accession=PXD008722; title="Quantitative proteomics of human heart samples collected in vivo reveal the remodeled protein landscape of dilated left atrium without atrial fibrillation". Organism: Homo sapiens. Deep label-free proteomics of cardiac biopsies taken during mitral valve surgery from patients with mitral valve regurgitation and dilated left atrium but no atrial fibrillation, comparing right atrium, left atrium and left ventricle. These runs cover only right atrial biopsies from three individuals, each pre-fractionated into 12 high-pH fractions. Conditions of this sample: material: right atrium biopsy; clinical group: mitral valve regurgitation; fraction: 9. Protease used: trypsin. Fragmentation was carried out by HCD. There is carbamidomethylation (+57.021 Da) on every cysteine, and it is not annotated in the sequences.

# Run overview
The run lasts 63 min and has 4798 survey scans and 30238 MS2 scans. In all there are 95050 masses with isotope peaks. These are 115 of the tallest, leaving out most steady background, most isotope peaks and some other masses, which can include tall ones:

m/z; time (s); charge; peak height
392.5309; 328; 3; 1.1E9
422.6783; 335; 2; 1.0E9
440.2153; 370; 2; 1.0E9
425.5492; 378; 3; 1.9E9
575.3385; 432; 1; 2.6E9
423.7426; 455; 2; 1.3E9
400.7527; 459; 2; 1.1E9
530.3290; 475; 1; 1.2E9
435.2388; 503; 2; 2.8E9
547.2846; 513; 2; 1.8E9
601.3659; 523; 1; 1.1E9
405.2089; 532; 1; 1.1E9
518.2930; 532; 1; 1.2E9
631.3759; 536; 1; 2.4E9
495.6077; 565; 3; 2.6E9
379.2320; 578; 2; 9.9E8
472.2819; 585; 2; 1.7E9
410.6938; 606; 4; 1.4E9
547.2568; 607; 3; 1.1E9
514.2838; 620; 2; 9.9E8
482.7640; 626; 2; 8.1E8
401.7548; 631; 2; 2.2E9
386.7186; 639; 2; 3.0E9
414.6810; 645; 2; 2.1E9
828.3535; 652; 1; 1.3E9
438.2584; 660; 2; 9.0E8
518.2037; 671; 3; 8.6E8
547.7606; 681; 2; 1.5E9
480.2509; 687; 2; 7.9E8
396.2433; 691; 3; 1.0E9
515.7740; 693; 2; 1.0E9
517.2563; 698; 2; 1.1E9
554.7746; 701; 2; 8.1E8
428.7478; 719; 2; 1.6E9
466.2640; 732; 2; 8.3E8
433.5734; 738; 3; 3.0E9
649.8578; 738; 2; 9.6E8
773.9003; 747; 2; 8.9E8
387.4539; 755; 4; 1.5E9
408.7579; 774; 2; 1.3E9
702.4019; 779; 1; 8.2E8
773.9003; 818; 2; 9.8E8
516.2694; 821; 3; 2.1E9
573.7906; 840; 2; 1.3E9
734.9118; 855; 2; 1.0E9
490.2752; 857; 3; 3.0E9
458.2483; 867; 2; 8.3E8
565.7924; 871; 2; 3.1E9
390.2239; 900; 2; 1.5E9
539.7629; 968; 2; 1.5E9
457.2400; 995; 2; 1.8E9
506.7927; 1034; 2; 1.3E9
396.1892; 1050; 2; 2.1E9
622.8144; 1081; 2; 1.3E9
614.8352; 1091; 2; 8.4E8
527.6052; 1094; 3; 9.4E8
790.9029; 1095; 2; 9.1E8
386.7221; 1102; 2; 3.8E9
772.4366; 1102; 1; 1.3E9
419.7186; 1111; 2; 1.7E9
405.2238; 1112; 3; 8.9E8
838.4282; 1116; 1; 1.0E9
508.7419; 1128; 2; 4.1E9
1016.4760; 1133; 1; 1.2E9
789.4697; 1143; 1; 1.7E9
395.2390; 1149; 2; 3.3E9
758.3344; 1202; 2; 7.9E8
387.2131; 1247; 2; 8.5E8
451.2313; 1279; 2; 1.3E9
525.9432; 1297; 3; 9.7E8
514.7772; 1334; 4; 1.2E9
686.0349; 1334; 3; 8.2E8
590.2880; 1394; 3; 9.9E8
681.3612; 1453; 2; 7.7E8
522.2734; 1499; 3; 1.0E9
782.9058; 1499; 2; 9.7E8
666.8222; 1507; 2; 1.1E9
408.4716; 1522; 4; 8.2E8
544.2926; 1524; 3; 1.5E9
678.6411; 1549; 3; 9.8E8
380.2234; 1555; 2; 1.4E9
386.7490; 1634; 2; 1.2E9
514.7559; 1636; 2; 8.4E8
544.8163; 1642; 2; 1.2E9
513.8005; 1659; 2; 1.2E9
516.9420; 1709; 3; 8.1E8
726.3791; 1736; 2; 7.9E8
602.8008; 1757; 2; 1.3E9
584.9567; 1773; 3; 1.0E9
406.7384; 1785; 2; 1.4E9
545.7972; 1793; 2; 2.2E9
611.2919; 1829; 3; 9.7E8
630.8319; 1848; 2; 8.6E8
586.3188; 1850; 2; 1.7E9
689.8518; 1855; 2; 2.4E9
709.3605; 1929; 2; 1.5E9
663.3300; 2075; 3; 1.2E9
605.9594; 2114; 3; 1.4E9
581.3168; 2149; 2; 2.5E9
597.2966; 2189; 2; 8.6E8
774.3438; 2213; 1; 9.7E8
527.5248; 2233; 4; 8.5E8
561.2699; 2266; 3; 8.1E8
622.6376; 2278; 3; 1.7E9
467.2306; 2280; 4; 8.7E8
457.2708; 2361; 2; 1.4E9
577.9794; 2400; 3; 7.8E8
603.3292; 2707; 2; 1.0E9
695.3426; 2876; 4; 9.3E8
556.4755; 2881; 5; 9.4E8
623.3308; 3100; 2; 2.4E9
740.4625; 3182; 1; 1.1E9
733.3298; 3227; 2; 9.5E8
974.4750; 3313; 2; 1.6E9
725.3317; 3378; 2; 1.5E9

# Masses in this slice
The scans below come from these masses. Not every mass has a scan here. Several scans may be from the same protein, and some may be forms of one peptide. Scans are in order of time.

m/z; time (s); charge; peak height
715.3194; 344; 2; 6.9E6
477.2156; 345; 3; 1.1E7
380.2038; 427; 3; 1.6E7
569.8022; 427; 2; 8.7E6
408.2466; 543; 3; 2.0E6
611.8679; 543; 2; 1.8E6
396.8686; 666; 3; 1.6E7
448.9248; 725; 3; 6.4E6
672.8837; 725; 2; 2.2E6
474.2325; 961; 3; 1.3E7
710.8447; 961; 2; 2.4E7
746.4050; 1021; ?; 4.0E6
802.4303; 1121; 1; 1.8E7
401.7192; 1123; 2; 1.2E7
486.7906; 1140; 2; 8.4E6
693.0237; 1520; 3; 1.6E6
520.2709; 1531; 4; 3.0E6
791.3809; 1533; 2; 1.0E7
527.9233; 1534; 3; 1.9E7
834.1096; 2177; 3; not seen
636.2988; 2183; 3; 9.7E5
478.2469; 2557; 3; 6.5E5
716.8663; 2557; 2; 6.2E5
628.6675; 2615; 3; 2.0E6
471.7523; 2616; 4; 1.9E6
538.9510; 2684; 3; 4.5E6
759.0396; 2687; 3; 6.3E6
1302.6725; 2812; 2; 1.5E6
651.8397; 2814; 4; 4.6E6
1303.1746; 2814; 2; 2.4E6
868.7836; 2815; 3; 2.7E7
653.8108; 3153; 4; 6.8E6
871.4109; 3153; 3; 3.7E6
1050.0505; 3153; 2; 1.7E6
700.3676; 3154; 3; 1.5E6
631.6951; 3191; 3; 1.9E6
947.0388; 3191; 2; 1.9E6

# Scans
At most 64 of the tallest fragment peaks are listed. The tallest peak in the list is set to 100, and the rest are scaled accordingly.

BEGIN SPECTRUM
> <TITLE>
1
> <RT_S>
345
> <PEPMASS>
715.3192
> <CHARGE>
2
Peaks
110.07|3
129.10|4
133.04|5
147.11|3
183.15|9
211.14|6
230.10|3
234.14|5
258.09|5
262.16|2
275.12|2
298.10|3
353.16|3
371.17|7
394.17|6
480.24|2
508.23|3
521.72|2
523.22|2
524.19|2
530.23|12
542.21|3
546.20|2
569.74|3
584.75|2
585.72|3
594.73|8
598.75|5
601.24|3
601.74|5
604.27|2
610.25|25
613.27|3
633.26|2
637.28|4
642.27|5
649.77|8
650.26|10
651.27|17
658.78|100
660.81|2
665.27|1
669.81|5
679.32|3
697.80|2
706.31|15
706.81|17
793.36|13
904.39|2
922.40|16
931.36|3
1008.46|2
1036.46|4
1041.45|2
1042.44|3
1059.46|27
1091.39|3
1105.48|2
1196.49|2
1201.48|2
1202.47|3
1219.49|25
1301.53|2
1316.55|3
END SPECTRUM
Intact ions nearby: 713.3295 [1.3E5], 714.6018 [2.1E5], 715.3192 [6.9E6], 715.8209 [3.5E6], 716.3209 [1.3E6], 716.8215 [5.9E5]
Peak assignments:
* 147.11 = y1+
* 234.14 = y2+
* 394.17 = y3+
* 523.22 = y4+
* 679.32 = y5+
* 793.36 = y6+
* 922.40 = y7+
* 1059.46 = y8+
* 530.23 = y8++
* 1219.49 = y9+
* 610.25 = y9++
* 1316.55 = y10+
* 658.78 = y10++
* 211.14 = b2+
* 371.17 = b3+
* 508.23 = b4+
* 637.28 = b5+
* 1036.46 = b8+
* 1196.49 = b9+
* 598.75 = b9++
* 642.27 = b10++
* 129.10 = y1-H2O+
* 904.39 = y7-H2O+
* 1041.45 = y8-H2O+
* 1042.44 = y8-NH3+
* 521.72 = y8-NH3++
* 1201.48 = y9-H2O+
* 1202.47 = y9-NH3+
* 601.24 = y9-H2O++
* 601.74 = y9-NH3++
* 649.77 = y10-H2O++
* 650.26 = y10-NH3++
* 353.16 = b3-H2O+
* 633.26 = b10-H2O++
* 183.15 = a2+
* 480.24 = a4+
* 1008.46 = a8+
* 706.31 = precursor-H2O++
* 706.81 = precursor-NH3++
* 230.10 = PC-CO internal
* 258.09 = PC internal
* 298.10 = CH internal
* 524.19 = PCHE internal
* 110.07 = H immonium
* 133.04 = C(cam) immonium
Candidate sequences:
#1 LPCHENRECSK (very high, 99%)
Source protein: Isoform C of Fibulin-1 (FBLN1, P23142-4)

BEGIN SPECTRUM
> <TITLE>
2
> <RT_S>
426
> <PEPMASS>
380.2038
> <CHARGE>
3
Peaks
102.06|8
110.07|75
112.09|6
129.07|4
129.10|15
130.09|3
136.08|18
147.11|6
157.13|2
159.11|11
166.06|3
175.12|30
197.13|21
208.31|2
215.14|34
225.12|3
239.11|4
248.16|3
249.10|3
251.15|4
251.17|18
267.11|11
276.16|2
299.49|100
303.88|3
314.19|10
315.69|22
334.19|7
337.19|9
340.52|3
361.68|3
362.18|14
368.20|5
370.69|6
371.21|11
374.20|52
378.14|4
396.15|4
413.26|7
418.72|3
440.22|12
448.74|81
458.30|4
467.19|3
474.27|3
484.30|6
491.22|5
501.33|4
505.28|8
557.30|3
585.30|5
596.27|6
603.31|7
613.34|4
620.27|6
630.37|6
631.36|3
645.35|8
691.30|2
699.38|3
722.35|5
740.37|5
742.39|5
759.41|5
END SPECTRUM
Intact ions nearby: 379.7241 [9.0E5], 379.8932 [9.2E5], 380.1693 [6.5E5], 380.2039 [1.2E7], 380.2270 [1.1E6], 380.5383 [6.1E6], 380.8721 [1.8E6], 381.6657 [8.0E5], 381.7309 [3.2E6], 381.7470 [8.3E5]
Peak assignments:
* 175.12 = y1+
* 501.33 = y4+
* 251.17 = y4++
* 630.37 = y5+
* 315.69 = y5++
* 759.41 = y6+
* 448.74 = y7++
* 299.49 = y7+++
* 505.28 = y8++
* 337.19 = y8+++
* 314.19 = y2-NH3+
* 413.26 = y3-NH3+
* 484.30 = y4-NH3+
* 613.34 = y5-NH3+
* 742.39 = y6-NH3+
* 371.21 = y6-H2O++
* 440.22 = y7-NH3++
* 225.12 = b2-H2O+
* 362.18 = b3-H2O+
* 491.22 = b4-H2O+
* 620.27 = b5-H2O+
* 691.30 = b6-H2O+
* 102.06 = a1+
* 215.14 = a2+
* 374.20 = precursor-H2O+++
* 239.11 = HE-CO internal
* 249.10 = HE-H2O internal
* 251.15 = LH internal
* 267.11 = HE internal
* 378.14 = HEE-H2O internal
* 396.15 = HEE internal
* 467.19 = HEEA internal
* 110.07 = H immonium
* 112.09 = R-NH3 immonium
Candidate sequences:
#1 ELHEEAVRR (very high, 99%)
Source protein: Dystrophin (DMD, P11532)

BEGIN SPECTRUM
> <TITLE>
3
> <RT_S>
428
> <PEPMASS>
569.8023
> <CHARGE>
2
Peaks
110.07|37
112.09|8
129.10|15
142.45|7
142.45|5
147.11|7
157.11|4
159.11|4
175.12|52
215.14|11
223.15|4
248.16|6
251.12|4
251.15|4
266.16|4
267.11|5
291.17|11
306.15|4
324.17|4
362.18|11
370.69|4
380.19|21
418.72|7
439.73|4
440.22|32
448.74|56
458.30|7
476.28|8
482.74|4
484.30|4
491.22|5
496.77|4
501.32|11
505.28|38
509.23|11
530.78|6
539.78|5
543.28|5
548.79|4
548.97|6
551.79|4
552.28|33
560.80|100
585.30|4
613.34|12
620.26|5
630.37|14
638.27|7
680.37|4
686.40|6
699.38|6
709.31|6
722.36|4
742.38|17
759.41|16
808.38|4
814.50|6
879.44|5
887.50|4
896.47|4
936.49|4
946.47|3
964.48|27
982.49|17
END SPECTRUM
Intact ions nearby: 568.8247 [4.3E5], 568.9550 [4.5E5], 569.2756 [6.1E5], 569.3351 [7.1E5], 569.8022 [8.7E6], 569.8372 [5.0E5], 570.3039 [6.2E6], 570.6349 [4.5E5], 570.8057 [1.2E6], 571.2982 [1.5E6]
Same neutral mass as scan 2, at another charge and at about the same time. The peaks in common include scan 2's y1+, y4+, y5+, y6+, y7++ and y8++.
Peak assignments:
* 175.12 = y1+
* 501.32 = y4+
* 630.37 = y5+
* 759.41 = y6+
* 896.47 = y7+
* 448.74 = y7++
* 505.28 = y8++
* 380.19 = b3+
* 509.23 = b4+
* 638.27 = b5+
* 709.31 = b6+
* 808.38 = b7+
* 964.48 = b8+
* 482.74 = b8++
* 157.11 = y1-H2O+
* 484.30 = y4-NH3+
* 613.34 = y5-NH3+
* 742.38 = y6-NH3+
* 879.44 = y7-NH3+
* 439.73 = y7-H2O++
* 440.22 = y7-NH3++
* 496.77 = y8-NH3++
* 362.18 = b3-H2O+
* 491.22 = b4-H2O+
* 620.26 = b5-H2O+
* 946.47 = b8-H2O+
* 215.14 = a2+
* 936.49 = a8+
* 560.80 = precursor-H2O++
* 223.15 = LH-CO internal
* 251.15 = LH internal
* 267.11 = HE internal
* 110.07 = H immonium
* 112.09 = R-NH3 immonium
Candidate sequences:
#1 ELHEEAVRR (very high, 99%)
Source protein: Dystrophin (DMD, P11532)

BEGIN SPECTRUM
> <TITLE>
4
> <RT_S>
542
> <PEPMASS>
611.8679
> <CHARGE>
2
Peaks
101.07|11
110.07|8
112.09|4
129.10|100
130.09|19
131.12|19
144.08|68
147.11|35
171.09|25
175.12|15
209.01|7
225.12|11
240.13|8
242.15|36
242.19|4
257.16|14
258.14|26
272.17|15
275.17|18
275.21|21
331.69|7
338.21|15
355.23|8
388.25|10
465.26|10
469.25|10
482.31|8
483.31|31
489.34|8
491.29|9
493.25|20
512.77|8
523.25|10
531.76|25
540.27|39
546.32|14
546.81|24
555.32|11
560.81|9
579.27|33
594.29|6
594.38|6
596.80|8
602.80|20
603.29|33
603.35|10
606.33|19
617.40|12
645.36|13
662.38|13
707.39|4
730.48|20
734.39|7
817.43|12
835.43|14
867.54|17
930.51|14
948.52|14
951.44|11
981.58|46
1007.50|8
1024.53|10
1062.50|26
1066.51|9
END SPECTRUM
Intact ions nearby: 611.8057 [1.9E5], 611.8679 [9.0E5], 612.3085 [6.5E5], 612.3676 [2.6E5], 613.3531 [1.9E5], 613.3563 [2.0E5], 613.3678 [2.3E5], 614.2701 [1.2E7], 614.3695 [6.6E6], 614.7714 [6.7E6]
Peak assignments:
* 147.11 = y1+
* 275.21 = y2+
* 489.34 = y4+
* 617.40 = y5+
* 730.48 = y6+
* 867.54 = y7+
* 981.58 = y8+
* 491.29 = y8++
* 555.32 = y9++
* 242.15 = b2+
* 493.25 = b4+
* 606.33 = b5+
* 734.39 = b6+
* 835.43 = b7+
* 948.52 = b8+
* 129.10 = y1-H2O+
* 130.09 = y1-NH3+
* 546.32 = y9-H2O++
* 546.81 = y9-NH3++
* 225.12 = b2-NH3+
* 817.43 = b7-H2O+
* 930.51 = b8-H2O+
* 465.26 = a4+
* 603.35 = precursor-NH3++
* 101.07 = Q immonium
* 110.07 = H immonium
Candidate sequences:
#1 IQNHIQTLKK (very high, 99%)
Source protein: Dystrophin (DMD, P11532)

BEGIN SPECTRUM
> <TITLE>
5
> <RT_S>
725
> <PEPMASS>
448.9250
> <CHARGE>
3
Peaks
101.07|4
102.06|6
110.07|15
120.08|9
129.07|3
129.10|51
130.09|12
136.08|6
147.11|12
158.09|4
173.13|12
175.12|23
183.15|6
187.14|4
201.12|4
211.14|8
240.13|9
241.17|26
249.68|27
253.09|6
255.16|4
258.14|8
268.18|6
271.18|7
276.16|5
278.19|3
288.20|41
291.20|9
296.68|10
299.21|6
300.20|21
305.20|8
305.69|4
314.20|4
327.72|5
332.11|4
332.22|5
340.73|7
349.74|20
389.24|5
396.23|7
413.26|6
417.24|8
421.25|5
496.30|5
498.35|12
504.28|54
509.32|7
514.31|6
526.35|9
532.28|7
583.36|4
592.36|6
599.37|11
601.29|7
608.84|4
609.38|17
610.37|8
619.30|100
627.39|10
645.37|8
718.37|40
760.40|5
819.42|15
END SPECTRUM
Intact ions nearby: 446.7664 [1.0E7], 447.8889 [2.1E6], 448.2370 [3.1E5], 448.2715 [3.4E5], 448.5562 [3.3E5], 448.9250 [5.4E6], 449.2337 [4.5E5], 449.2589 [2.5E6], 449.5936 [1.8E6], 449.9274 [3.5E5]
Peak assignments:
* 175.12 = y1+
* 288.20 = y2+
* 417.24 = y3+
* 504.28 = y4+
* 619.30 = y5+
* 718.37 = y6+
* 819.42 = y7+
* 608.84 = y10++
* 413.26 = b3+
* 526.35 = b4+
* 627.39 = b5+
* 314.20 = b5++
* 421.25 = b7++
* 158.09 = y1-NH3+
* 271.18 = y2-NH3+
* 601.29 = y5-H2O+
* 268.18 = b2-NH3+
* 396.23 = b3-NH3+
* 509.32 = b4-NH3+
* 255.16 = b4-NH3++
* 609.38 = b5-H2O+
* 610.37 = b5-NH3+
* 305.20 = b5-H2O++
* 305.69 = b5-NH3++
* 498.35 = a4+
* 173.13 = TV-CO internal
* 201.12 = TV internal
* 332.11 = DSE internal
* 101.07 = Q immonium
* 102.06 = E immonium
Candidate sequences:
#1 KRQITVDSEIR (very high, 99%)
Source protein: Dystrophin (DMD, P11532)

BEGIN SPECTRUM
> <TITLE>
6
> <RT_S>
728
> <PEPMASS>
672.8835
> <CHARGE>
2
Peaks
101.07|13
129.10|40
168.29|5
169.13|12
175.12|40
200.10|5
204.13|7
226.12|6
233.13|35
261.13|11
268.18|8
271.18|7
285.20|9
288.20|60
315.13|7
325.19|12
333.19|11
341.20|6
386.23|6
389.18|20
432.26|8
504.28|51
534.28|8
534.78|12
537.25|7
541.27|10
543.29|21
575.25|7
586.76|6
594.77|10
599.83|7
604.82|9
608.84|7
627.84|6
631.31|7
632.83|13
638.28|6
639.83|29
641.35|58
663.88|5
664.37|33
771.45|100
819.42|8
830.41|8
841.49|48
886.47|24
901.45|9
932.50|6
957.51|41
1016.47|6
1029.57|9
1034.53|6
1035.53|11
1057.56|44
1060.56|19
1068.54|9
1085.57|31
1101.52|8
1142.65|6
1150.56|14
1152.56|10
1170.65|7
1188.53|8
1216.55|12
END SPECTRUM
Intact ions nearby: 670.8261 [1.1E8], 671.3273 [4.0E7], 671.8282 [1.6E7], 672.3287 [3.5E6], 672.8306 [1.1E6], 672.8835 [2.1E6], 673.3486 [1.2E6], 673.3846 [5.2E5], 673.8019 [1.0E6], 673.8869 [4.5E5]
The same neutral mass as scan 5, in a different charge state and at about the same time. Shared peaks include scan 5's y1+, y2+, y4+, y7+ and y10++.
Peak assignments:
* 175.12 = y1+
* 288.20 = y2+
* 504.28 = y4+
* 819.42 = y7+
* 932.50 = y8+
* 1060.56 = y9+
* 608.84 = y10++
* 285.20 = b2+
* 841.49 = b7+
* 1057.56 = b9+
* 1170.65 = b10+
* 271.18 = y2-NH3+
* 599.83 = y10-H2O++
* 268.18 = b2-NH3+
* 1029.57 = a9+
* 1142.65 = a10+
* 663.88 = precursor-H2O++
* 664.37 = precursor-NH3++
* 101.07 = Q immonium
Candidate sequences:
#1 KRQITVDSEIR (very high, 99%)
Source protein: Dystrophin (DMD, P11532)
Probable co-eluting peptide: M(+15.99)LQADPNKVSAR, charge 2, m/z 673.35; its peaks: b2+ 261.13, y3+ 333.19, b3+ 389.18, y4+ 432.26, b5+ 575.25, y7+ 771.45, y8+ 886.47, y9+ 957.51, y10+ 1085.57

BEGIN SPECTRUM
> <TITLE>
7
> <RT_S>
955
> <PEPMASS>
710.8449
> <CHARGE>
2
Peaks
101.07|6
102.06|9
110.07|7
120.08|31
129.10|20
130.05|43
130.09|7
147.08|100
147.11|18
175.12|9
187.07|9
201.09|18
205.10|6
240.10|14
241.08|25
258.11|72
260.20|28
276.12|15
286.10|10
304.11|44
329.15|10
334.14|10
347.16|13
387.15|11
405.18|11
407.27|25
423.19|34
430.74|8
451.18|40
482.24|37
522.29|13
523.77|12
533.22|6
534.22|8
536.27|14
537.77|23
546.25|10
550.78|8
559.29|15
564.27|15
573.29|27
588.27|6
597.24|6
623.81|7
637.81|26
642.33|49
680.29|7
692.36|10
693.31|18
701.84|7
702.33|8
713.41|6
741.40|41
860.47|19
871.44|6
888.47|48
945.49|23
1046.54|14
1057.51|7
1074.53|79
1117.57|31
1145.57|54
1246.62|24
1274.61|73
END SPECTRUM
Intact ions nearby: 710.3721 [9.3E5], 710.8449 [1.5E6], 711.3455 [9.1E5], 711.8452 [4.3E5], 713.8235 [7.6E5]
Peak assignments:
* 147.08 = y1+
* 276.12 = y2+
* 347.16 = y3+
* 533.22 = y5+
* 680.29 = y6+
* 642.33 = b5+
* 741.40 = b6+
* 888.47 = b7+
* 945.49 = b8+
* 1074.53 = b9+
* 537.77 = b9++
* 1145.57 = b10+
* 573.29 = b10++
* 1274.61 = b11+
* 637.81 = b11++
* 130.05 = y1-NH3+
* 258.11 = y2-H2O+
* 329.15 = y3-H2O+
* 871.44 = b7-NH3+
* 1057.51 = b9-NH3+
* 860.47 = a7+
* 1046.54 = a9+
* 1117.57 = a10+
* 1246.62 = a11+
* 701.84 = precursor-H2O++
* 702.33 = precursor-NH3++
* 187.07 = GE internal
* 201.09 = EA internal
* 205.10 = FG internal
* 334.14 = FGE internal
* 387.15 = GEAE internal
* 405.18 = FGEA internal
* 101.07 = Q immonium
* 102.06 = E immonium
* 120.08 = F immonium
Candidate sequences:
#1 RKQNDVFGEAEQ (very high, 99%)
Source protein: Rab GDP dissociation inhibitor alpha (GDI1, P31150)

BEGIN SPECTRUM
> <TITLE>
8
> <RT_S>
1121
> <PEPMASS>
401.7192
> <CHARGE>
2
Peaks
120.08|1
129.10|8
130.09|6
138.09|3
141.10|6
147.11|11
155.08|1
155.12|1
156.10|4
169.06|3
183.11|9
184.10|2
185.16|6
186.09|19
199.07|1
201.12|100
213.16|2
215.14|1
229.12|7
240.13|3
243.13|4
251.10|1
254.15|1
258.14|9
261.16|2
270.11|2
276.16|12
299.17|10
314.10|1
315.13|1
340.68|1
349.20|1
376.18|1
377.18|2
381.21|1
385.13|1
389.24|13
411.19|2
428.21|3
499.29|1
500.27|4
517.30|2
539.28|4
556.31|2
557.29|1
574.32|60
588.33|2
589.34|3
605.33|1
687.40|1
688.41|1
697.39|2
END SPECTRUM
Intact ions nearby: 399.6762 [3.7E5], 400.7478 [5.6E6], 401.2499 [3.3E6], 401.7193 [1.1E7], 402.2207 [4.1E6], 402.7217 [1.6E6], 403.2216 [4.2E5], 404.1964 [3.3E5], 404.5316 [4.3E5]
Peak assignments:
* 147.11 = y1+
* 276.16 = y2+
* 389.24 = y3+
* 517.30 = y4+
* 574.32 = y5+
* 687.40 = y6+
* 229.12 = b2+
* 129.10 = y1-H2O+
* 130.09 = y1-NH3+
* 499.29 = y4-H2O+
* 500.27 = y4-NH3+
* 556.31 = y5-H2O+
* 557.29 = y5-NH3+
* 201.12 = a2+
* 258.14 = a3+
* 186.09 = GQ internal
* 215.14 = LE-CO internal
* 243.13 = LE internal
* 299.17 = LGQ internal
* 428.21 = GQLE internal
Candidate sequences:
#1 DLGQLEK (very high, 99%)
Source protein: Dystrophin (DMD, P11532)

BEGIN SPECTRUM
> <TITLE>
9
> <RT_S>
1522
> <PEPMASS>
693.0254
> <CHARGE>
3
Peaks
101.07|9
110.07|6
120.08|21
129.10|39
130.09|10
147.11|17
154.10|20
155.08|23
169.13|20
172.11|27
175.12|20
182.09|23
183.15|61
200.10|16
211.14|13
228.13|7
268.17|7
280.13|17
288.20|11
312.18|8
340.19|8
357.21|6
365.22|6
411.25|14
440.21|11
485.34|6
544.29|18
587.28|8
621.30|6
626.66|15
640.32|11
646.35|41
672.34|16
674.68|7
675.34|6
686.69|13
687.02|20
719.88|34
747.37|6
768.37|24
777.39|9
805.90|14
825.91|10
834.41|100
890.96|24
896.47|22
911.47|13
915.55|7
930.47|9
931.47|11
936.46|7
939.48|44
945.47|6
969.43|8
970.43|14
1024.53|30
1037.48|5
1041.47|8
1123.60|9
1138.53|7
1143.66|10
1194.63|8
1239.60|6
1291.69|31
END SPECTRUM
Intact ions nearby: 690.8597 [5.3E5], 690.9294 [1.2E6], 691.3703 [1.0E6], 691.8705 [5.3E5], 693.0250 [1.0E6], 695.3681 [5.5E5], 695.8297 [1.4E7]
Peak assignments:
* 175.12 = y1+
* 312.18 = y2+
* 411.25 = y3+
* 640.32 = y5+
* 768.37 = y6+
* 896.47 = y7+
* 1024.53 = y8+
* 1123.60 = y9+
* 1194.63 = y10+
* 1291.69 = y11+
* 646.35 = y11++
* 719.88 = y12++
* 777.39 = y13++
* 805.90 = y14++
* 834.41 = y15++
* 890.96 = y16++
* 939.48 = y17++
* 626.66 = y17+++
* 200.10 = b2+
* 825.91 = y15-NH3++
* 930.47 = y17-H2O++
* 182.09 = b2-H2O+
* 280.13 = b3-NH3+
* 621.30 = b7-H2O+
* 936.46 = b10-H2O+
* 101.07 = a1+
* 172.11 = a2+
* 687.02 = precursor-H2O+++
* 183.15 = PI-CO internal
* 211.14 = PI internal
* 228.13 = VQ internal
* 268.17 = PIG internal
* 440.21 = PIGGD internal
* 587.28 = PIGGDF internal
* 110.07 = H immonium
* 120.08 = F immonium
Candidate sequences:
#1 QAPIGGDFPAVQKQNDVHR (very high, 99%)
Source protein: Dystrophin (DMD, P11532)

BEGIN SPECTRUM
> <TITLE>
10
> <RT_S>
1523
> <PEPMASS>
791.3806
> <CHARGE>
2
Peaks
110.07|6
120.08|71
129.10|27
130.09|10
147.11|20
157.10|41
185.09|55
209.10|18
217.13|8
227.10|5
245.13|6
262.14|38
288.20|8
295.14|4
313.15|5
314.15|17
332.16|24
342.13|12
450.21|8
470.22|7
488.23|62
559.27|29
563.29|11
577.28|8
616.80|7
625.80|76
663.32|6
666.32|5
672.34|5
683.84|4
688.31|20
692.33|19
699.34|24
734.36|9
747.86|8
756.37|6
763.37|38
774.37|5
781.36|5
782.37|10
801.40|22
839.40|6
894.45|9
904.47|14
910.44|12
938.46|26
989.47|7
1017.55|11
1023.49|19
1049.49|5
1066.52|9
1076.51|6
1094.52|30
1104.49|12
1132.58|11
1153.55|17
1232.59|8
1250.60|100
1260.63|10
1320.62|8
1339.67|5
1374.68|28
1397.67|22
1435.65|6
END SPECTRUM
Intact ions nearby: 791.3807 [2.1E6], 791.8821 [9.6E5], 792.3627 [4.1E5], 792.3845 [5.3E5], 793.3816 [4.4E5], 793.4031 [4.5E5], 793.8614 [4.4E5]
Peak assignments:
* 147.11 = y1+
* 262.14 = y2+
* 488.23 = y4+
* 559.27 = y5+
* 688.31 = y6+
* 801.40 = y7+
* 938.46 = y8+
* 1066.52 = y9+
* 1153.55 = y10+
* 577.28 = y10++
* 1250.60 = y11+
* 625.80 = y11++
* 1397.67 = y12+
* 699.34 = y12++
* 747.86 = y13++
* 185.09 = b2+
* 332.16 = b3+
* 781.36 = b7+
* 894.45 = b8+
* 1023.49 = b9+
* 1094.52 = b10+
* 1320.62 = b12+
* 1435.65 = b13+
* 129.10 = y1-H2O+
* 130.09 = y1-NH3+
* 470.22 = y4-H2O+
* 1049.49 = y9-NH3+
* 1232.59 = y11-H2O+
* 616.80 = y11-H2O++
* 314.15 = b3-H2O+
* 1076.51 = b10-H2O+
* 157.10 = a2+
* 782.37 = precursor-H2O++
* 217.13 = PF-CO internal
* 227.10 = PE internal
* 245.13 = PF internal
* 295.14 = PSQ-H2O internal
* 313.15 = PSQ internal
* 342.13 = PED internal
* 450.21 = PSQH internal
* 563.29 = PSQHL internal
* 692.33 = PSQHLE internal
* 110.07 = H immonium
* 120.08 = F immonium
Candidate sequences:
#1 SPFPSQHLEAPEDK (very high, 99%)
Source protein: Dystrophin (DMD, P11532)

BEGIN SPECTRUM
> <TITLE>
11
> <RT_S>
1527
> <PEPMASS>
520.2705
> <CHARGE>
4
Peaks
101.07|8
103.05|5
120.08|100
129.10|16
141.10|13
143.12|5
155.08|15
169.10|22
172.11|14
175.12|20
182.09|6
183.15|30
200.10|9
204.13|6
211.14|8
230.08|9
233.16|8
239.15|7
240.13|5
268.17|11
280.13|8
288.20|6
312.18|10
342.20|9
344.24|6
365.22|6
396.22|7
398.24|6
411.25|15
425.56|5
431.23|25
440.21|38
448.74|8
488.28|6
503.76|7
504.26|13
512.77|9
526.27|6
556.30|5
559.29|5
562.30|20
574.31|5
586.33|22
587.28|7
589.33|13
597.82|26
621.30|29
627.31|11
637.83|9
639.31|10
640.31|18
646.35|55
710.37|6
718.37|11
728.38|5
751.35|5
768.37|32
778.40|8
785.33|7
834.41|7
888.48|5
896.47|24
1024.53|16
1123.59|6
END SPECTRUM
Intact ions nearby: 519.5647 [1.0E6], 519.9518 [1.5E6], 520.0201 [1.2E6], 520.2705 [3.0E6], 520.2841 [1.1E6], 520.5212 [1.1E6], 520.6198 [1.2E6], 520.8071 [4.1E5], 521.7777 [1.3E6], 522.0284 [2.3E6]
Peak assignments:
* 175.12 = y1+
* 312.18 = y2+
* 411.25 = y3+
* 526.27 = y4+
* 640.31 = y5+
* 768.37 = y6+
* 896.47 = y7+
* 448.74 = y7++
* 1024.53 = y8+
* 512.77 = y8++
* 1123.59 = y9+
* 562.30 = y9++
* 597.82 = y10++
* 646.35 = y11++
* 431.23 = y11+++
* 834.41 = y15++
* 200.10 = b2+
* 639.31 = b7+
* 751.35 = y6-NH3+
* 503.76 = y8-H2O++
* 504.26 = y8-NH3++
* 637.83 = y11-NH3++
* 182.09 = b2-H2O+
* 280.13 = b3-NH3+
* 621.30 = b7-H2O+
* 710.37 = b14-H2O++
* 101.07 = a1+
* 172.11 = a2+
* 141.10 = AP-CO internal
* 169.10 = AP internal
* 183.15 = PI-CO internal
* 211.14 = PI internal
* 230.08 = ND internal
* 268.17 = PIG internal
* 396.22 = PAVQ internal
* 440.21 = PIGGD internal
* 587.28 = PIGGDF internal
* 120.08 = F immonium
Candidate sequences:
#1 QAPIGGDFPAVQKQNDVHR selected as M+1 (very high, 99%)
Source protein: Dystrophin (DMD, P11532)

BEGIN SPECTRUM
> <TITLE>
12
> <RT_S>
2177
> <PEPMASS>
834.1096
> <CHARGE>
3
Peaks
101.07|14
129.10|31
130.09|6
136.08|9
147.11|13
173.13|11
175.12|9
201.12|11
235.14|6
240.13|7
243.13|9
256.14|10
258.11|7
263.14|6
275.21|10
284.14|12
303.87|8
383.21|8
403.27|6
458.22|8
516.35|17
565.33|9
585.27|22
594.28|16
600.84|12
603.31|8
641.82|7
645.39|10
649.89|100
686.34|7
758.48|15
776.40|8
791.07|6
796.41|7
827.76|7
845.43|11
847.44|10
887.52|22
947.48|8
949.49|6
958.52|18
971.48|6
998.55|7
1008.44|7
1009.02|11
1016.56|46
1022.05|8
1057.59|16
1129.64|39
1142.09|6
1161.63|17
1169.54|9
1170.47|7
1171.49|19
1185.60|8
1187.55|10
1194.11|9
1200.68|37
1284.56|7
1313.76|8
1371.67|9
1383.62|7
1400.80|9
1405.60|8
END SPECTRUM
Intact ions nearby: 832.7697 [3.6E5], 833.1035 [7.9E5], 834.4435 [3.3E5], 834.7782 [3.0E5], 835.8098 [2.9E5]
Peak assignments:
* 147.11 = y1+
* 275.21 = y2+
* 403.27 = y3+
* 516.35 = y4+
* 645.39 = y5+
* 758.48 = y6+
* 887.52 = y7+
* 1016.56 = y8+
* 1129.64 = y9+
* 565.33 = y9++
* 1200.68 = y10+
* 600.84 = y10++
* 1313.76 = y11+
* 1400.80 = y12+
* 1022.05 = y17++
* 1194.11 = y20++
* 796.41 = y20+++
* 201.12 = b2+
* 458.22 = b4+
* 971.48 = b8+
* 1187.55 = b10+
* 594.28 = b10++
* 1371.67 = b12+
* 686.34 = b12++
* 129.10 = y1-H2O+
* 130.09 = y1-NH3+
* 998.55 = y8-H2O+
* 949.49 = y16-NH3++
* 1142.09 = y19-NH3++
* 1185.60 = y20-NH3++
* 1169.54 = b10-H2O+
* 585.27 = b10-H2O++
* 641.82 = b11-H2O++
* 173.13 = a2+
* 243.13 = LE internal
* 258.11 = QE internal
* 101.07 = Q immonium
Candidate sequences:
#1 ISQEKEQQESLALEELELQKK (very high, 99%)
Source protein: Golgin subfamily A member 4 (GOLGA4, Q13439)

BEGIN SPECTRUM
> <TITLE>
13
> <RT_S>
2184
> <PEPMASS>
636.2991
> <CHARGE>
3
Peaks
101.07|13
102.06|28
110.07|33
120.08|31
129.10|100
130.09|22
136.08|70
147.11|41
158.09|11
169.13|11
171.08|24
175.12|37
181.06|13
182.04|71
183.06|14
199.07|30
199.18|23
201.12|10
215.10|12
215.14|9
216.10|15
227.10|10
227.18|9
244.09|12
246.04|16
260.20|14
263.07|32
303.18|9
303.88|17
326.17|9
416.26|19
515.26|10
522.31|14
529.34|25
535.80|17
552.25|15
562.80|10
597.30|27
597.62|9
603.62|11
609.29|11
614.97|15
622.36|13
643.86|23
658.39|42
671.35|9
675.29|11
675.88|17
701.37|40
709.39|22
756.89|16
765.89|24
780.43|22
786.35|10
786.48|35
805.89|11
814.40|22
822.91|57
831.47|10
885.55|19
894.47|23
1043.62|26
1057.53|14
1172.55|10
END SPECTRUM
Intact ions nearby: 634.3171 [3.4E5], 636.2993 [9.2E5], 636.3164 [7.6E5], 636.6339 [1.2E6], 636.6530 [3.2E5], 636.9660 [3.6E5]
Peak assignments:
* 175.12 = y1+
* 303.18 = y2+
* 416.26 = y3+
* 529.34 = y4+
* 658.39 = y5+
* 786.48 = y6+
* 885.55 = y7+
* 1043.62 = y9+
* 522.31 = y9++
* 643.86 = y11++
* 701.37 = y12++
* 765.89 = y13++
* 822.91 = y14++
* 263.07 = b2+
* 158.09 = y1-NH3+
* 756.89 = y13-H2O++
* 814.40 = y14-NH3++
* 199.07 = b2-CH4SO+
* 614.97 = precursor-CH4SO+++
* 101.07 = Q immonium
* 102.06 = E immonium
Candidate sequences:
#1 DM(+15.99)NEDNEGTVKELLQR (very high, 99%)
Source protein: Dystrophin (DMD, P11532)

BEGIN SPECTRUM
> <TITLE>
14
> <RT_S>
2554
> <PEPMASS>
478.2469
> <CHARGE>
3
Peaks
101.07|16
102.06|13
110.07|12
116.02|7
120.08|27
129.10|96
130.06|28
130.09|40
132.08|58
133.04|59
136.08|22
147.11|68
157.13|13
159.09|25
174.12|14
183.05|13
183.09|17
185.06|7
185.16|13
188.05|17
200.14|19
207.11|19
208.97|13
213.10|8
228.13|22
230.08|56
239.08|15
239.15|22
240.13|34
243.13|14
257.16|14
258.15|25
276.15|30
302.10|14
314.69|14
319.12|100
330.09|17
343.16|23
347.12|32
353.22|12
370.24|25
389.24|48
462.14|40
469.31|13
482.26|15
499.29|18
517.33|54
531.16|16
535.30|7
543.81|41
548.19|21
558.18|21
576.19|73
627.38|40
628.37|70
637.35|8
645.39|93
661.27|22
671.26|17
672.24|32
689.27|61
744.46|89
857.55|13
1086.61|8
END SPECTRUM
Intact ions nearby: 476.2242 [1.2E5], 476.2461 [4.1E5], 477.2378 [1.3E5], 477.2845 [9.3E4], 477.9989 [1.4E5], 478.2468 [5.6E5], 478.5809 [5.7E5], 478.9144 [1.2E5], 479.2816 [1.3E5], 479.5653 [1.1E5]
Peak assignments:
* 147.11 = y1+
* 276.15 = y2+
* 389.24 = y3+
* 517.33 = y4+
* 645.39 = y5+
* 744.46 = y6+
* 857.55 = y7+
* 1086.61 = y9+
* 543.81 = y9++
* 347.12 = b2+
* 462.14 = b3+
* 576.19 = b4+
* 689.27 = b5+
* 129.10 = y1-H2O+
* 130.09 = y1-NH3+
* 258.15 = y2-H2O+
* 627.38 = y5-H2O+
* 628.37 = y5-NH3+
* 314.69 = y5-NH3++
* 535.30 = y9-NH3++
* 558.18 = b4-H2O+
* 671.26 = b5-H2O+
* 672.24 = b5-NH3+
* 133.04 = a1+
* 319.12 = a2+
* 548.19 = a4+
* 661.27 = a5+
* 200.14 = NL-CO internal
* 228.13 = NL internal
* 230.08 = DN internal
* 243.13 = LE internal
* 257.16 = QK internal
* 343.16 = DNL internal
* 370.24 = QKL internal
* 469.31 = LVQK internal
* 499.29 = QKLE internal
* 101.07 = Q immonium
* 102.06 = E immonium
* 159.09 = W immonium
Candidate sequences:
#1 CWDNLVQKLEK (very high, 99%)
Source protein: Dystrophin (DMD, P11532)

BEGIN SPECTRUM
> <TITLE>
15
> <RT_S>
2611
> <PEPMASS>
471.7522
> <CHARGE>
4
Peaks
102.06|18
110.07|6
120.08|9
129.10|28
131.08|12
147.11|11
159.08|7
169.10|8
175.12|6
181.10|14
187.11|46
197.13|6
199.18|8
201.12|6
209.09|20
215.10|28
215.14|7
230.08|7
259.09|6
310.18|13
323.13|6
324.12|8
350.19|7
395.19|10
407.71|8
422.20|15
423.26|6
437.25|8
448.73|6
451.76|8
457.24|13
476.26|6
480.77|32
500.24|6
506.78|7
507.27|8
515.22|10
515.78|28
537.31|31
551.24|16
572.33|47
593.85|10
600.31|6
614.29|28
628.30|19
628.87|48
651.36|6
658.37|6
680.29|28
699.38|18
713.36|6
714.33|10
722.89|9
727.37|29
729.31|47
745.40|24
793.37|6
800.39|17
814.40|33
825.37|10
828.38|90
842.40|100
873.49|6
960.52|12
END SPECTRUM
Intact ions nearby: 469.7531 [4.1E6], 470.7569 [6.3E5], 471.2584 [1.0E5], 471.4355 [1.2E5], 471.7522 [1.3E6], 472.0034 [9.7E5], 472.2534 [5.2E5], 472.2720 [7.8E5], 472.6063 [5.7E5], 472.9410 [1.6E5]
Peak assignments:
* 147.11 = y1+
* 310.18 = y2+
* 423.26 = y3+
* 745.40 = y6+
* 873.49 = y7+
* 437.25 = y7++
* 960.52 = y8+
* 480.77 = y8++
* 537.31 = y9++
* 593.85 = y10++
* 658.37 = y11++
* 722.89 = y12++
* 129.10 = y1-H2O+
* 209.09 = b2-NH3+
* 323.13 = b3-H2O+
* 324.12 = b3-NH3+
* 422.20 = b4-H2O+
* 551.24 = b5-H2O+
* 680.29 = b6-H2O+
* 793.37 = b7-H2O+
* 102.06 = E immonium
* 110.07 = H immonium
Candidate sequences:
#1 QPDVEEILSKGQHLYK (very high, 99%)
Source protein: Dystrophin (DMD, P11532)

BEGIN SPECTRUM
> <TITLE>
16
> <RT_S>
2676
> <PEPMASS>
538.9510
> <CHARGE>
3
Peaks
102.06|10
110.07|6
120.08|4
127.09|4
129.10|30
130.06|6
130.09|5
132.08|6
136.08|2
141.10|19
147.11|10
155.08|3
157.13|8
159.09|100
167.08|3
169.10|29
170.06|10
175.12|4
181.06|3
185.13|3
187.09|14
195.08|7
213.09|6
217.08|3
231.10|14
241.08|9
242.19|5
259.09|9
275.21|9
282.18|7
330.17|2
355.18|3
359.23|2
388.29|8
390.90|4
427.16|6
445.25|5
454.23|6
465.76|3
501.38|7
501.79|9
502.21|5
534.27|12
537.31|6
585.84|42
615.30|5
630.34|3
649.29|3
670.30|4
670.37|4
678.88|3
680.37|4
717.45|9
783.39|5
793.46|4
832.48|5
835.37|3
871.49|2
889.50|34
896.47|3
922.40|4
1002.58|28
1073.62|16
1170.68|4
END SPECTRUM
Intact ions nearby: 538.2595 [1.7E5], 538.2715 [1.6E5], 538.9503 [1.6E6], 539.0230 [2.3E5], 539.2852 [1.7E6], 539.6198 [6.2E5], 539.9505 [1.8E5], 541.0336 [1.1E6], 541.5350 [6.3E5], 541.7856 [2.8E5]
Peak assignments:
* 147.11 = y1+
* 275.21 = y2+
* 388.29 = y3+
* 501.38 = y4+
* 717.45 = y6+
* 359.23 = y6++
* 832.48 = y7+
* 889.50 = y8+
* 445.25 = y8++
* 1002.58 = y9+
* 501.79 = y9++
* 1073.62 = y10+
* 537.31 = y10++
* 1170.68 = y11+
* 585.84 = y11++
* 390.90 = y11+++
* 678.88 = y12++
* 259.09 = b2+
* 129.10 = y1-H2O+
* 130.09 = y1-NH3+
* 871.49 = y8-H2O+
* 670.37 = y12-NH3++
* 241.08 = b2-H2O+
* 427.16 = b3-H2O+
* 102.06 = a1+
* 231.10 = a2+
* 141.10 = PA-CO internal
* 157.13 = AL-CO internal
* 169.10 = PA internal
* 185.13 = AL internal
* 217.08 = SE internal
* 242.19 = LK internal
* 282.18 = PAL internal
* 330.17 = SEI internal
* 355.18 = WPA internal
* 454.23 = PALGD internal
* 159.09 = W immonium
Candidate sequences:
#1 EEWPALGDSEILKK (very high, 99%)
Source protein: Dystrophin (DMD, P11532)

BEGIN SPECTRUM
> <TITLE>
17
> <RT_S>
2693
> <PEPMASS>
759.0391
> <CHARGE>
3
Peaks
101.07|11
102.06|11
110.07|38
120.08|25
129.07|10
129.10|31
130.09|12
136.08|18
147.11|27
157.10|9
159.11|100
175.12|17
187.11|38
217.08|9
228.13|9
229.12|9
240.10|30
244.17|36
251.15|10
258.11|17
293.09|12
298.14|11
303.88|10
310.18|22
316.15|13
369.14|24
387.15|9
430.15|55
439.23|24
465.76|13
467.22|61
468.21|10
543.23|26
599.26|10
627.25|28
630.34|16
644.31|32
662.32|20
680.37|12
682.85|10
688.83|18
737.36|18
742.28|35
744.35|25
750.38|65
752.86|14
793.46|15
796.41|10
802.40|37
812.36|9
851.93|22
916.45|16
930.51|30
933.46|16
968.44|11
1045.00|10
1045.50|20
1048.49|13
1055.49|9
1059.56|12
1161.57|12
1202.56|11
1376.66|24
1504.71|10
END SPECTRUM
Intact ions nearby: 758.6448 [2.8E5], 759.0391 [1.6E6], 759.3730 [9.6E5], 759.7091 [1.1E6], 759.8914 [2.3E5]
Peak assignments:
* 147.11 = y1+
* 310.18 = y2+
* 796.41 = y6+
* 933.46 = y7+
* 1048.49 = y8+
* 1161.57 = y9+
* 1376.66 = y11+
* 688.83 = y11++
* 1504.71 = y12+
* 752.86 = y12++
* 802.40 = y13++
* 851.93 = y14++
* 916.45 = y15++
* 1045.00 = y17++
* 187.11 = b2+
* 316.15 = b3+
* 129.10 = y1-H2O+
* 130.09 = y1-NH3+
* 744.35 = y12-NH3++
* 298.14 = b3-H2O+
* 159.11 = a2+
* 369.14 = EQE-H2O internal
* 387.15 = EQE internal
* 101.07 = Q immonium
* 102.06 = E immonium
* 110.07 = H immonium
* 136.08 = Y immonium
* 1045.50 = y17++ 13C
Candidate sequences:
#1 SVEQEVVQSQLN(+0.98)HCVNLYK (very high, 99%)
Source protein: Dystrophin (DMD, P11532)

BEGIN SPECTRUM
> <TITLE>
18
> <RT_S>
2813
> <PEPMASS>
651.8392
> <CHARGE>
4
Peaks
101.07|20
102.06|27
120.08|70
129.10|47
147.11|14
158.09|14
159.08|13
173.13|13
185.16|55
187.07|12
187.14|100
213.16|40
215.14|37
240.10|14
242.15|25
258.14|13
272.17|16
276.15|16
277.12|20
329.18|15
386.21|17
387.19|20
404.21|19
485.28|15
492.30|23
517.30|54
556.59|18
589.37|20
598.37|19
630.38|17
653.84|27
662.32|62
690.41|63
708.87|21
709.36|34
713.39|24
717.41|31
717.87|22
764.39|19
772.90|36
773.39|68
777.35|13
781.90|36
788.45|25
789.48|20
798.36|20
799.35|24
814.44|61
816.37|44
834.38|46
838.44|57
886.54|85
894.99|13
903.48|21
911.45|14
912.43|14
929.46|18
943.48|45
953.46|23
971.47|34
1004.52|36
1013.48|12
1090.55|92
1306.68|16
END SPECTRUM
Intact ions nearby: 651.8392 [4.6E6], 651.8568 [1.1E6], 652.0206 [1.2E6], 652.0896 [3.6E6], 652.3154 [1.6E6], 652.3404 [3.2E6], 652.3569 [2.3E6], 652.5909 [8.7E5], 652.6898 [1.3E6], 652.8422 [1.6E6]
Peak assignments:
* 147.11 = y1+
* 276.15 = y2+
* 404.21 = y3+
* 517.30 = y4+
* 630.38 = y5+
* 717.41 = y6+
* 788.45 = y7+
* 903.48 = y8+
* 1004.52 = y9+
* 1306.68 = y12+
* 653.84 = y12++
* 717.87 = y13++
* 781.90 = y14++
* 838.44 = y15++
* 894.99 = y16++
* 215.14 = b2+
* 329.18 = b3+
* 816.37 = b8+
* 929.46 = b9+
* 129.10 = y1-H2O+
* 258.14 = y2-H2O+
* 387.19 = y3-NH3+
* 386.21 = y7-NH3++
* 708.87 = y13-H2O++
* 709.36 = y13-NH3++
* 772.90 = y14-H2O++
* 773.39 = y14-NH3++
* 798.36 = b8-H2O+
* 799.35 = b8-NH3+
* 911.45 = b9-H2O+
* 912.43 = b9-NH3+
* 187.14 = a2+
* 159.08 = TG internal
* 187.07 = GE internal
* 242.15 = IQ internal
* 101.07 = Q immonium
* 102.06 = E immonium
Candidate sequences:
#1 TLNATGEEIIQQSSKTDASILQEK (very high, 99%)
Source protein: Dystrophin (DMD, P11532)
Probable co-eluting peptide: VLFETDLVNPR, charge 2, m/z 651.86; its peaks: b2+ 213.16, y2+ 272.17, y4+ 485.28, y5+ 598.37, y6+ 713.39, y7+ 814.44, y8+ 943.48, y9+ 1090.55

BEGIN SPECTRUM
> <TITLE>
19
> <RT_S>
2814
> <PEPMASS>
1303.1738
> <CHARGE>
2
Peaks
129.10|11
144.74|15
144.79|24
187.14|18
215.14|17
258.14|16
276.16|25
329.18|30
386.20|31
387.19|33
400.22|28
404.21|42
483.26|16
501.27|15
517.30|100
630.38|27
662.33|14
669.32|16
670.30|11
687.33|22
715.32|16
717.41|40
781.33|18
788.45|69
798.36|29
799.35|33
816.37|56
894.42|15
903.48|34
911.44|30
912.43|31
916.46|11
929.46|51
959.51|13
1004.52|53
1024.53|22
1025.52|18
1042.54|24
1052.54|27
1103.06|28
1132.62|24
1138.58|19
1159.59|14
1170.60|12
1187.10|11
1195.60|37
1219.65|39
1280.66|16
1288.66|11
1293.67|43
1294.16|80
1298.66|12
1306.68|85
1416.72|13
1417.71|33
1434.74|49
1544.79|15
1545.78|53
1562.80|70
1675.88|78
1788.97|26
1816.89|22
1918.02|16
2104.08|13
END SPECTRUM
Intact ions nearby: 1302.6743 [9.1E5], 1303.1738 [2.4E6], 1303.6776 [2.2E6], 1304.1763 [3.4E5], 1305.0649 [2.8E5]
Peak assignments:
* 276.16 = y2+
* 404.21 = y3+
* 517.30 = y4+
* 630.38 = y5+
* 717.41 = y6+
* 788.45 = y7+
* 903.48 = y8+
* 1004.52 = y9+
* 1132.62 = y10+
* 1219.65 = y11+
* 1306.68 = y12+
* 1434.74 = y13+
* 1562.80 = y14+
* 1675.88 = y15+
* 1788.97 = y16+
* 1918.02 = y17+
* 959.51 = y17++
* 2104.08 = y19+
* 1052.54 = y19++
* 1103.06 = y20++
* 1138.58 = y21++
* 1195.60 = y22++
* 215.14 = b2+
* 329.18 = b3+
* 400.22 = b4+
* 501.27 = b5+
* 687.33 = b7+
* 816.37 = b8+
* 929.46 = b9+
* 1042.54 = b10+
* 1170.60 = b11+
* 1298.66 = b12+
* 1816.89 = b17+
* 129.10 = y1-H2O+
* 258.14 = y2-H2O+
* 386.20 = y3-H2O+
* 387.19 = y3-NH3+
* 1417.71 = y13-NH3+
* 1544.79 = y14-H2O+
* 1545.78 = y14-NH3+
* 1187.10 = y22-NH3++
* 483.26 = b5-H2O+
* 669.32 = b7-H2O+
* 670.30 = b7-NH3+
* 798.36 = b8-H2O+
* 799.35 = b8-NH3+
* 911.44 = b9-H2O+
* 912.43 = b9-NH3+
* 1024.53 = b10-H2O+
* 1025.52 = b10-NH3+
* 1280.66 = b12-H2O+
* 187.14 = a2+
* 1293.67 = precursor-H2O++
* 1294.16 = precursor-NH3++
Candidate sequences:
#1 TLNATGEEIIQQSSKTDASILQEK selected as M+1 (very high, 99%)
Source protein: Dystrophin (DMD, P11532)

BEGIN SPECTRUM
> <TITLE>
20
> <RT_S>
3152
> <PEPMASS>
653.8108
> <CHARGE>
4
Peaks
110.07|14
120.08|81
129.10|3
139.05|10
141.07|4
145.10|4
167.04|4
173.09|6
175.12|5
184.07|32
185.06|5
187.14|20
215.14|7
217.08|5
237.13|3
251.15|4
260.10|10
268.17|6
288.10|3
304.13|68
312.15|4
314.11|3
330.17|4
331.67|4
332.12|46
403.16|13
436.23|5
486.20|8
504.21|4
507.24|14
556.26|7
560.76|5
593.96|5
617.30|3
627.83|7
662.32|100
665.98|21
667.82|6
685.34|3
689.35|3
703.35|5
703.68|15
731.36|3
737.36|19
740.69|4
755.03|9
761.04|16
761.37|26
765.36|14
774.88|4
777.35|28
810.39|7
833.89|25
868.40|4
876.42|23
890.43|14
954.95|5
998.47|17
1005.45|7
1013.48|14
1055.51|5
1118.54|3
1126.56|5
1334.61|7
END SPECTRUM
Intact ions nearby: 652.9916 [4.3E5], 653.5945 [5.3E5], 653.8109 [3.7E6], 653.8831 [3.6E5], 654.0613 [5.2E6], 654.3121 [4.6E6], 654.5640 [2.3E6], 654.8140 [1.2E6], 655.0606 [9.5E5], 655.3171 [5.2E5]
Peak assignments:
* 175.12 = y1+
* 436.23 = y3+
* 662.32 = y5+
* 331.67 = y5++
* 777.35 = y6+
* 876.42 = y7+
* 1013.48 = y8+
* 507.24 = y8++
* 1126.56 = y9+
* 627.83 = y10++
* 685.34 = y11++
* 765.36 = y12++
* 833.89 = y13++
* 556.26 = y13+++
* 890.43 = y14++
* 593.96 = y14+++
* 954.95 = y15++
* 998.47 = y16++
* 665.98 = y16+++
* 703.68 = y17+++
* 740.69 = y18+++
* 504.21 = b5+
* 141.07 = b2-H2O+
* 486.20 = b5-H2O+
* 217.08 = SE internal
* 237.13 = HV internal
* 251.15 = LH internal
* 312.15 = SQ(-17.03)L internal
* 330.17 = LSE internal
* 110.07 = H immonium
* 120.08 = F immonium
Candidate sequences:
#1 GTFSQ(-17.03)LSELHCDKLHVDPENFR (high, 85%)
Source protein: Hemoglobin subunit delta (HBD, P02042) (or a close relative)

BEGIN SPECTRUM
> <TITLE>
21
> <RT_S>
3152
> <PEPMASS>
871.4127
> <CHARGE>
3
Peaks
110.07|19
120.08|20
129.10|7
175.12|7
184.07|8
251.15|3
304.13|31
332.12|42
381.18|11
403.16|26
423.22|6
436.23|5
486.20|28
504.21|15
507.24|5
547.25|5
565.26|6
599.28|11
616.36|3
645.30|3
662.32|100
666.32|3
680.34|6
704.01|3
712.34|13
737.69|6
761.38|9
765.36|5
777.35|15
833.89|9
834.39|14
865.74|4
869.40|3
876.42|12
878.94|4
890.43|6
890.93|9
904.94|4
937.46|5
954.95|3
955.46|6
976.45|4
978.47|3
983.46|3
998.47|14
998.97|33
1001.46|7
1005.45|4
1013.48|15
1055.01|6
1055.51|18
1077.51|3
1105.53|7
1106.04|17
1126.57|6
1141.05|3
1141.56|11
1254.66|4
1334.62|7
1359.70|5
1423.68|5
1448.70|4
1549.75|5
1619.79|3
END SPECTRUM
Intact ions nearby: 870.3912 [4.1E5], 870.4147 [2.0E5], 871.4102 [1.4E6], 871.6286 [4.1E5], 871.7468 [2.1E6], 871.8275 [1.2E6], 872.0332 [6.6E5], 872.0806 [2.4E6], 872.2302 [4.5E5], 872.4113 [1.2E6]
Same neutral mass as scan 20, at another charge and at about the same time. Recurring here: scan 20's y8+, y8++, y9+, y12++, y13++, y14++, y15++ and y16++.
Peak assignments:
* 175.12 = y1+
* 436.23 = y3+
* 662.32 = y5+
* 777.35 = y6+
* 876.42 = y7+
* 1013.48 = y8+
* 507.24 = y8++
* 1126.57 = y9+
* 1254.66 = y10+
* 765.36 = y12++
* 833.89 = y13++
* 890.43 = y14++
* 954.95 = y15++
* 998.47 = y16++
* 1055.01 = y17++
* 504.21 = b5+
* 645.30 = y5-NH3+
* 486.20 = b5-H2O+
* 599.28 = b6-H2O+
* 865.74 = precursor-NH3+++
* 251.15 = LH internal
* 110.07 = H immonium
* 120.08 = F immonium
* 834.39 = y13++ 13C
* 890.93 = y14++ 13C
* 955.46 = y15++ 13C
* 998.97 = y16++ 13C
Candidate sequences:
#1 GTFSQ(-17.03)LSELHCDKLHVDPENFR (moderate, 70%)
Source protein: Hemoglobin subunit delta (HBD, P02042) (or a close relative), if the peptide is right

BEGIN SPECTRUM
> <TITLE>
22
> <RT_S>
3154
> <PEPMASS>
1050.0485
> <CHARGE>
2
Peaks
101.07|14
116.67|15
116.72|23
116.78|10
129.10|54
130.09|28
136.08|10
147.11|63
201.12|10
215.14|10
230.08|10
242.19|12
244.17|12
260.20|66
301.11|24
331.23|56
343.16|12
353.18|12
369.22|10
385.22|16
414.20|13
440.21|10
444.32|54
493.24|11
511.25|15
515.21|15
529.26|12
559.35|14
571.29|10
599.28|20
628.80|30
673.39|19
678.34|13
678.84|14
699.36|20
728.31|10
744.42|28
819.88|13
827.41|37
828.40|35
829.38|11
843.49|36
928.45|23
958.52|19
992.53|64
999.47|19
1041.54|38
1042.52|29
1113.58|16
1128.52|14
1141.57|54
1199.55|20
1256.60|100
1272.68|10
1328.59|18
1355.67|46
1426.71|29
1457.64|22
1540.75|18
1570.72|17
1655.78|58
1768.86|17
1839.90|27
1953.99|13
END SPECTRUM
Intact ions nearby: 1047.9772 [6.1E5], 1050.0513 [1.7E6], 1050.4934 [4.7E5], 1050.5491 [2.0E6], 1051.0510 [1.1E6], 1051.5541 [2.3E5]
Peak assignments:
* 147.11 = y1+
* 260.20 = y2+
* 331.23 = y3+
* 444.32 = y4+
* 559.35 = y5+
* 673.39 = y6+
* 744.42 = y7+
* 843.49 = y8+
* 958.52 = y9+
* 1272.68 = y12+
* 992.53 = y17++
* 385.22 = b3+
* 699.36 = b5+
* 827.41 = b6+
* 1042.52 = b8+
* 1141.57 = b9+
* 571.29 = b9++
* 1256.60 = b10+
* 628.80 = b10++
* 1355.67 = b11+
* 678.34 = b11++
* 1426.71 = b12+
* 1540.75 = b13+
* 1655.78 = b14+
* 828.40 = b14++
* 1768.86 = b15+
* 1839.90 = b16+
* 129.10 = y1-H2O+
* 130.09 = y1-NH3+
* 242.19 = y2-H2O+
* 819.88 = b14-NH3++
* 201.12 = a2+
* 1113.58 = a9+
* 1041.54 = precursor-NH3++
* 230.08 = ND internal
* 301.11 = AND internal
* 343.16 = NDL internal
* 414.20 = ANDL internal
* 101.07 = Q immonium
* 678.84 = b11++ 13C
Candidate sequences:
#1 DLRQWQTNVDVANDLALK (very high, 99%)
Source protein: Dystrophin (DMD, P11532)

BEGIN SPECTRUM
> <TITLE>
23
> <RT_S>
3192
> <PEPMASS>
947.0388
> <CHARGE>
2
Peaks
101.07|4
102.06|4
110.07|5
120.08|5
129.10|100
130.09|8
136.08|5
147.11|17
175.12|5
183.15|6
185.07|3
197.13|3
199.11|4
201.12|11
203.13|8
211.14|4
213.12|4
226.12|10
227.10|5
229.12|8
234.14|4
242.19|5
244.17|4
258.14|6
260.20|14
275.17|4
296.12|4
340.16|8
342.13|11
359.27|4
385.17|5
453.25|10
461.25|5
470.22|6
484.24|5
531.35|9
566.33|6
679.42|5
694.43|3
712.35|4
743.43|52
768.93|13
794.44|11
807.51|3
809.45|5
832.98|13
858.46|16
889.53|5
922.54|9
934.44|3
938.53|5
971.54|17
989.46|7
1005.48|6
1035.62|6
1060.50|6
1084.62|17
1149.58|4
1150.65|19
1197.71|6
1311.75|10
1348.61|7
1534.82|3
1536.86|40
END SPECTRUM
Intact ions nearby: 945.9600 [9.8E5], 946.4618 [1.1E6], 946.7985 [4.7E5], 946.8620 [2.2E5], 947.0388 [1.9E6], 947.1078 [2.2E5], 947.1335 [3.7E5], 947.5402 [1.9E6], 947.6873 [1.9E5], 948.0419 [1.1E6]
Peak assignments:
* 147.11 = y1+
* 260.20 = y2+
* 359.27 = y3+
* 531.35 = y5+
* 743.43 = y7+
* 858.46 = y8+
* 971.54 = y9+
* 1084.62 = y10+
* 1197.71 = y11+
* 1311.75 = y12+
* 1536.86 = y14+
* 768.93 = y14++
* 832.98 = y15++
* 889.53 = y16++
* 229.12 = b2+
* 809.45 = b7+
* 922.54 = b8+
* 1035.62 = b9+
* 1150.65 = b10+
* 1534.82 = b14+
* 129.10 = y1-H2O+
* 130.09 = y1-NH3+
* 242.19 = y2-H2O+
* 201.12 = a2+
* 938.53 = precursor-NH3++
* 226.12 = PQ internal
* 340.16 = PQN internal
* 385.17 = PDTA internal
* 453.25 = PQNL internal
* 484.24 = PDTAV internal
* 566.33 = PQNLL internal
* 679.42 = PQNLLL internal
* 101.07 = Q immonium
Candidate sequences:
#1 DIKPQNLLLDPDTAVLK (very high, 99%)
Source protein: Glycogen synthase kinase-3 beta (GSK3B, P49841)

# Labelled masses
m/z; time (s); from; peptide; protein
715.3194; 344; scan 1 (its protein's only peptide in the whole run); LPCHENRECSK; FBLN1 (rests on one peptide)
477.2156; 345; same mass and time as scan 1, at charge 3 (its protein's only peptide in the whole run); LPCHENRECSK; FBLN1 (rests on one peptide)
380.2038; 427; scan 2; ELHEEAVRR; DMD
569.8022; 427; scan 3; ELHEEAVRR; DMD
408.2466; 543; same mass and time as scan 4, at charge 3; IQNHIQTLKK; DMD
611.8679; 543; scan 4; IQNHIQTLKK; DMD
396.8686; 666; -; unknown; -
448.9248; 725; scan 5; KRQITVDSEIR; DMD
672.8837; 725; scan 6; KRQITVDSEIR; DMD
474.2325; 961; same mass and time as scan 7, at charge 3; RKQNDVFGEAEQ; GDI1
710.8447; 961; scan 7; RKQNDVFGEAEQ; GDI1
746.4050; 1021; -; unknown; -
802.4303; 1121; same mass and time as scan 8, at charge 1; DLGQLEK; DMD
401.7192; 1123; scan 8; DLGQLEK; DMD
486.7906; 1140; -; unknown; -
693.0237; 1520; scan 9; QAPIGGDFPAVQKQNDVHR; DMD
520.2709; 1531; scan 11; QAPIGGDFPAVQKQNDVHR selected as M+1; DMD
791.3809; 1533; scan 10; SPFPSQHLEAPEDK; DMD
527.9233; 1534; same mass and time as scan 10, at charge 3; SPFPSQHLEAPEDK; DMD
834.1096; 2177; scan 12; ISQEKEQQESLALEELELQKK; GOLGA4
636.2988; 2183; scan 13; DM(+15.99)NEDNEGTVKELLQR; DMD
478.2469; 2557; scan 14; CWDNLVQKLEK; DMD
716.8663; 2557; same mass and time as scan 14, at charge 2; CWDNLVQKLEK; DMD
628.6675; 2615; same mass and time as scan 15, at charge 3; QPDVEEILSKGQHLYK; DMD
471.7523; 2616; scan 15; QPDVEEILSKGQHLYK; DMD
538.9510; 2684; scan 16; EEWPALGDSEILKK; DMD
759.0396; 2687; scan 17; SVEQEVVQSQLN(+0.98)HCVNLYK; DMD
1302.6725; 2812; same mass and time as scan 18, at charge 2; TLNATGEEIIQQSSKTDASILQEK; DMD
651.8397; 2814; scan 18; TLNATGEEIIQQSSKTDASILQEK; DMD
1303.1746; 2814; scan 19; TLNATGEEIIQQSSKTDASILQEK selected as M+1; DMD
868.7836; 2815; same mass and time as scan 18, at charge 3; TLNATGEEIIQQSSKTDASILQEK; DMD
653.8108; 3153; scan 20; GTFSQ(-17.03)LSELHCDKLHVDPENFR; HBD (or a close relative)
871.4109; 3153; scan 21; GTFSQ(-17.03)LSELHCDKLHVDPENFR (uncertain); HBD (or a close relative), if the peptide is right
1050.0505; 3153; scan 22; DLRQWQTNVDVANDLALK; DMD
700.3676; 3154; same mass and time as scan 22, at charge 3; DLRQWQTNVDVANDLALK; DMD
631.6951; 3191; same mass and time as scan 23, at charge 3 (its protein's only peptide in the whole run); DIKPQNLLLDPDTAVLK; GSK3B (rests on one peptide)
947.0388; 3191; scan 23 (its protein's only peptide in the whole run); DIKPQNLLLDPDTAVLK; GSK3B (rests on one peptide)

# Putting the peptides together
- Scans 2, 3, 4, 5, 6, 8, 9, 10, 11, 13, 14, 15, 16, 17, 18, 19 and 22: 13 peptides of Dystrophin (DMD, P11532). These scans cover residues 315-328, 650-660, 711-721, 1053-1062, 1073-1086, 1353-1361, 1492-1510, 1815-1830, 2161-2184, 2322-2328, 2376-2391, 2629-2646 and 2831-2849 of its 3685 residues.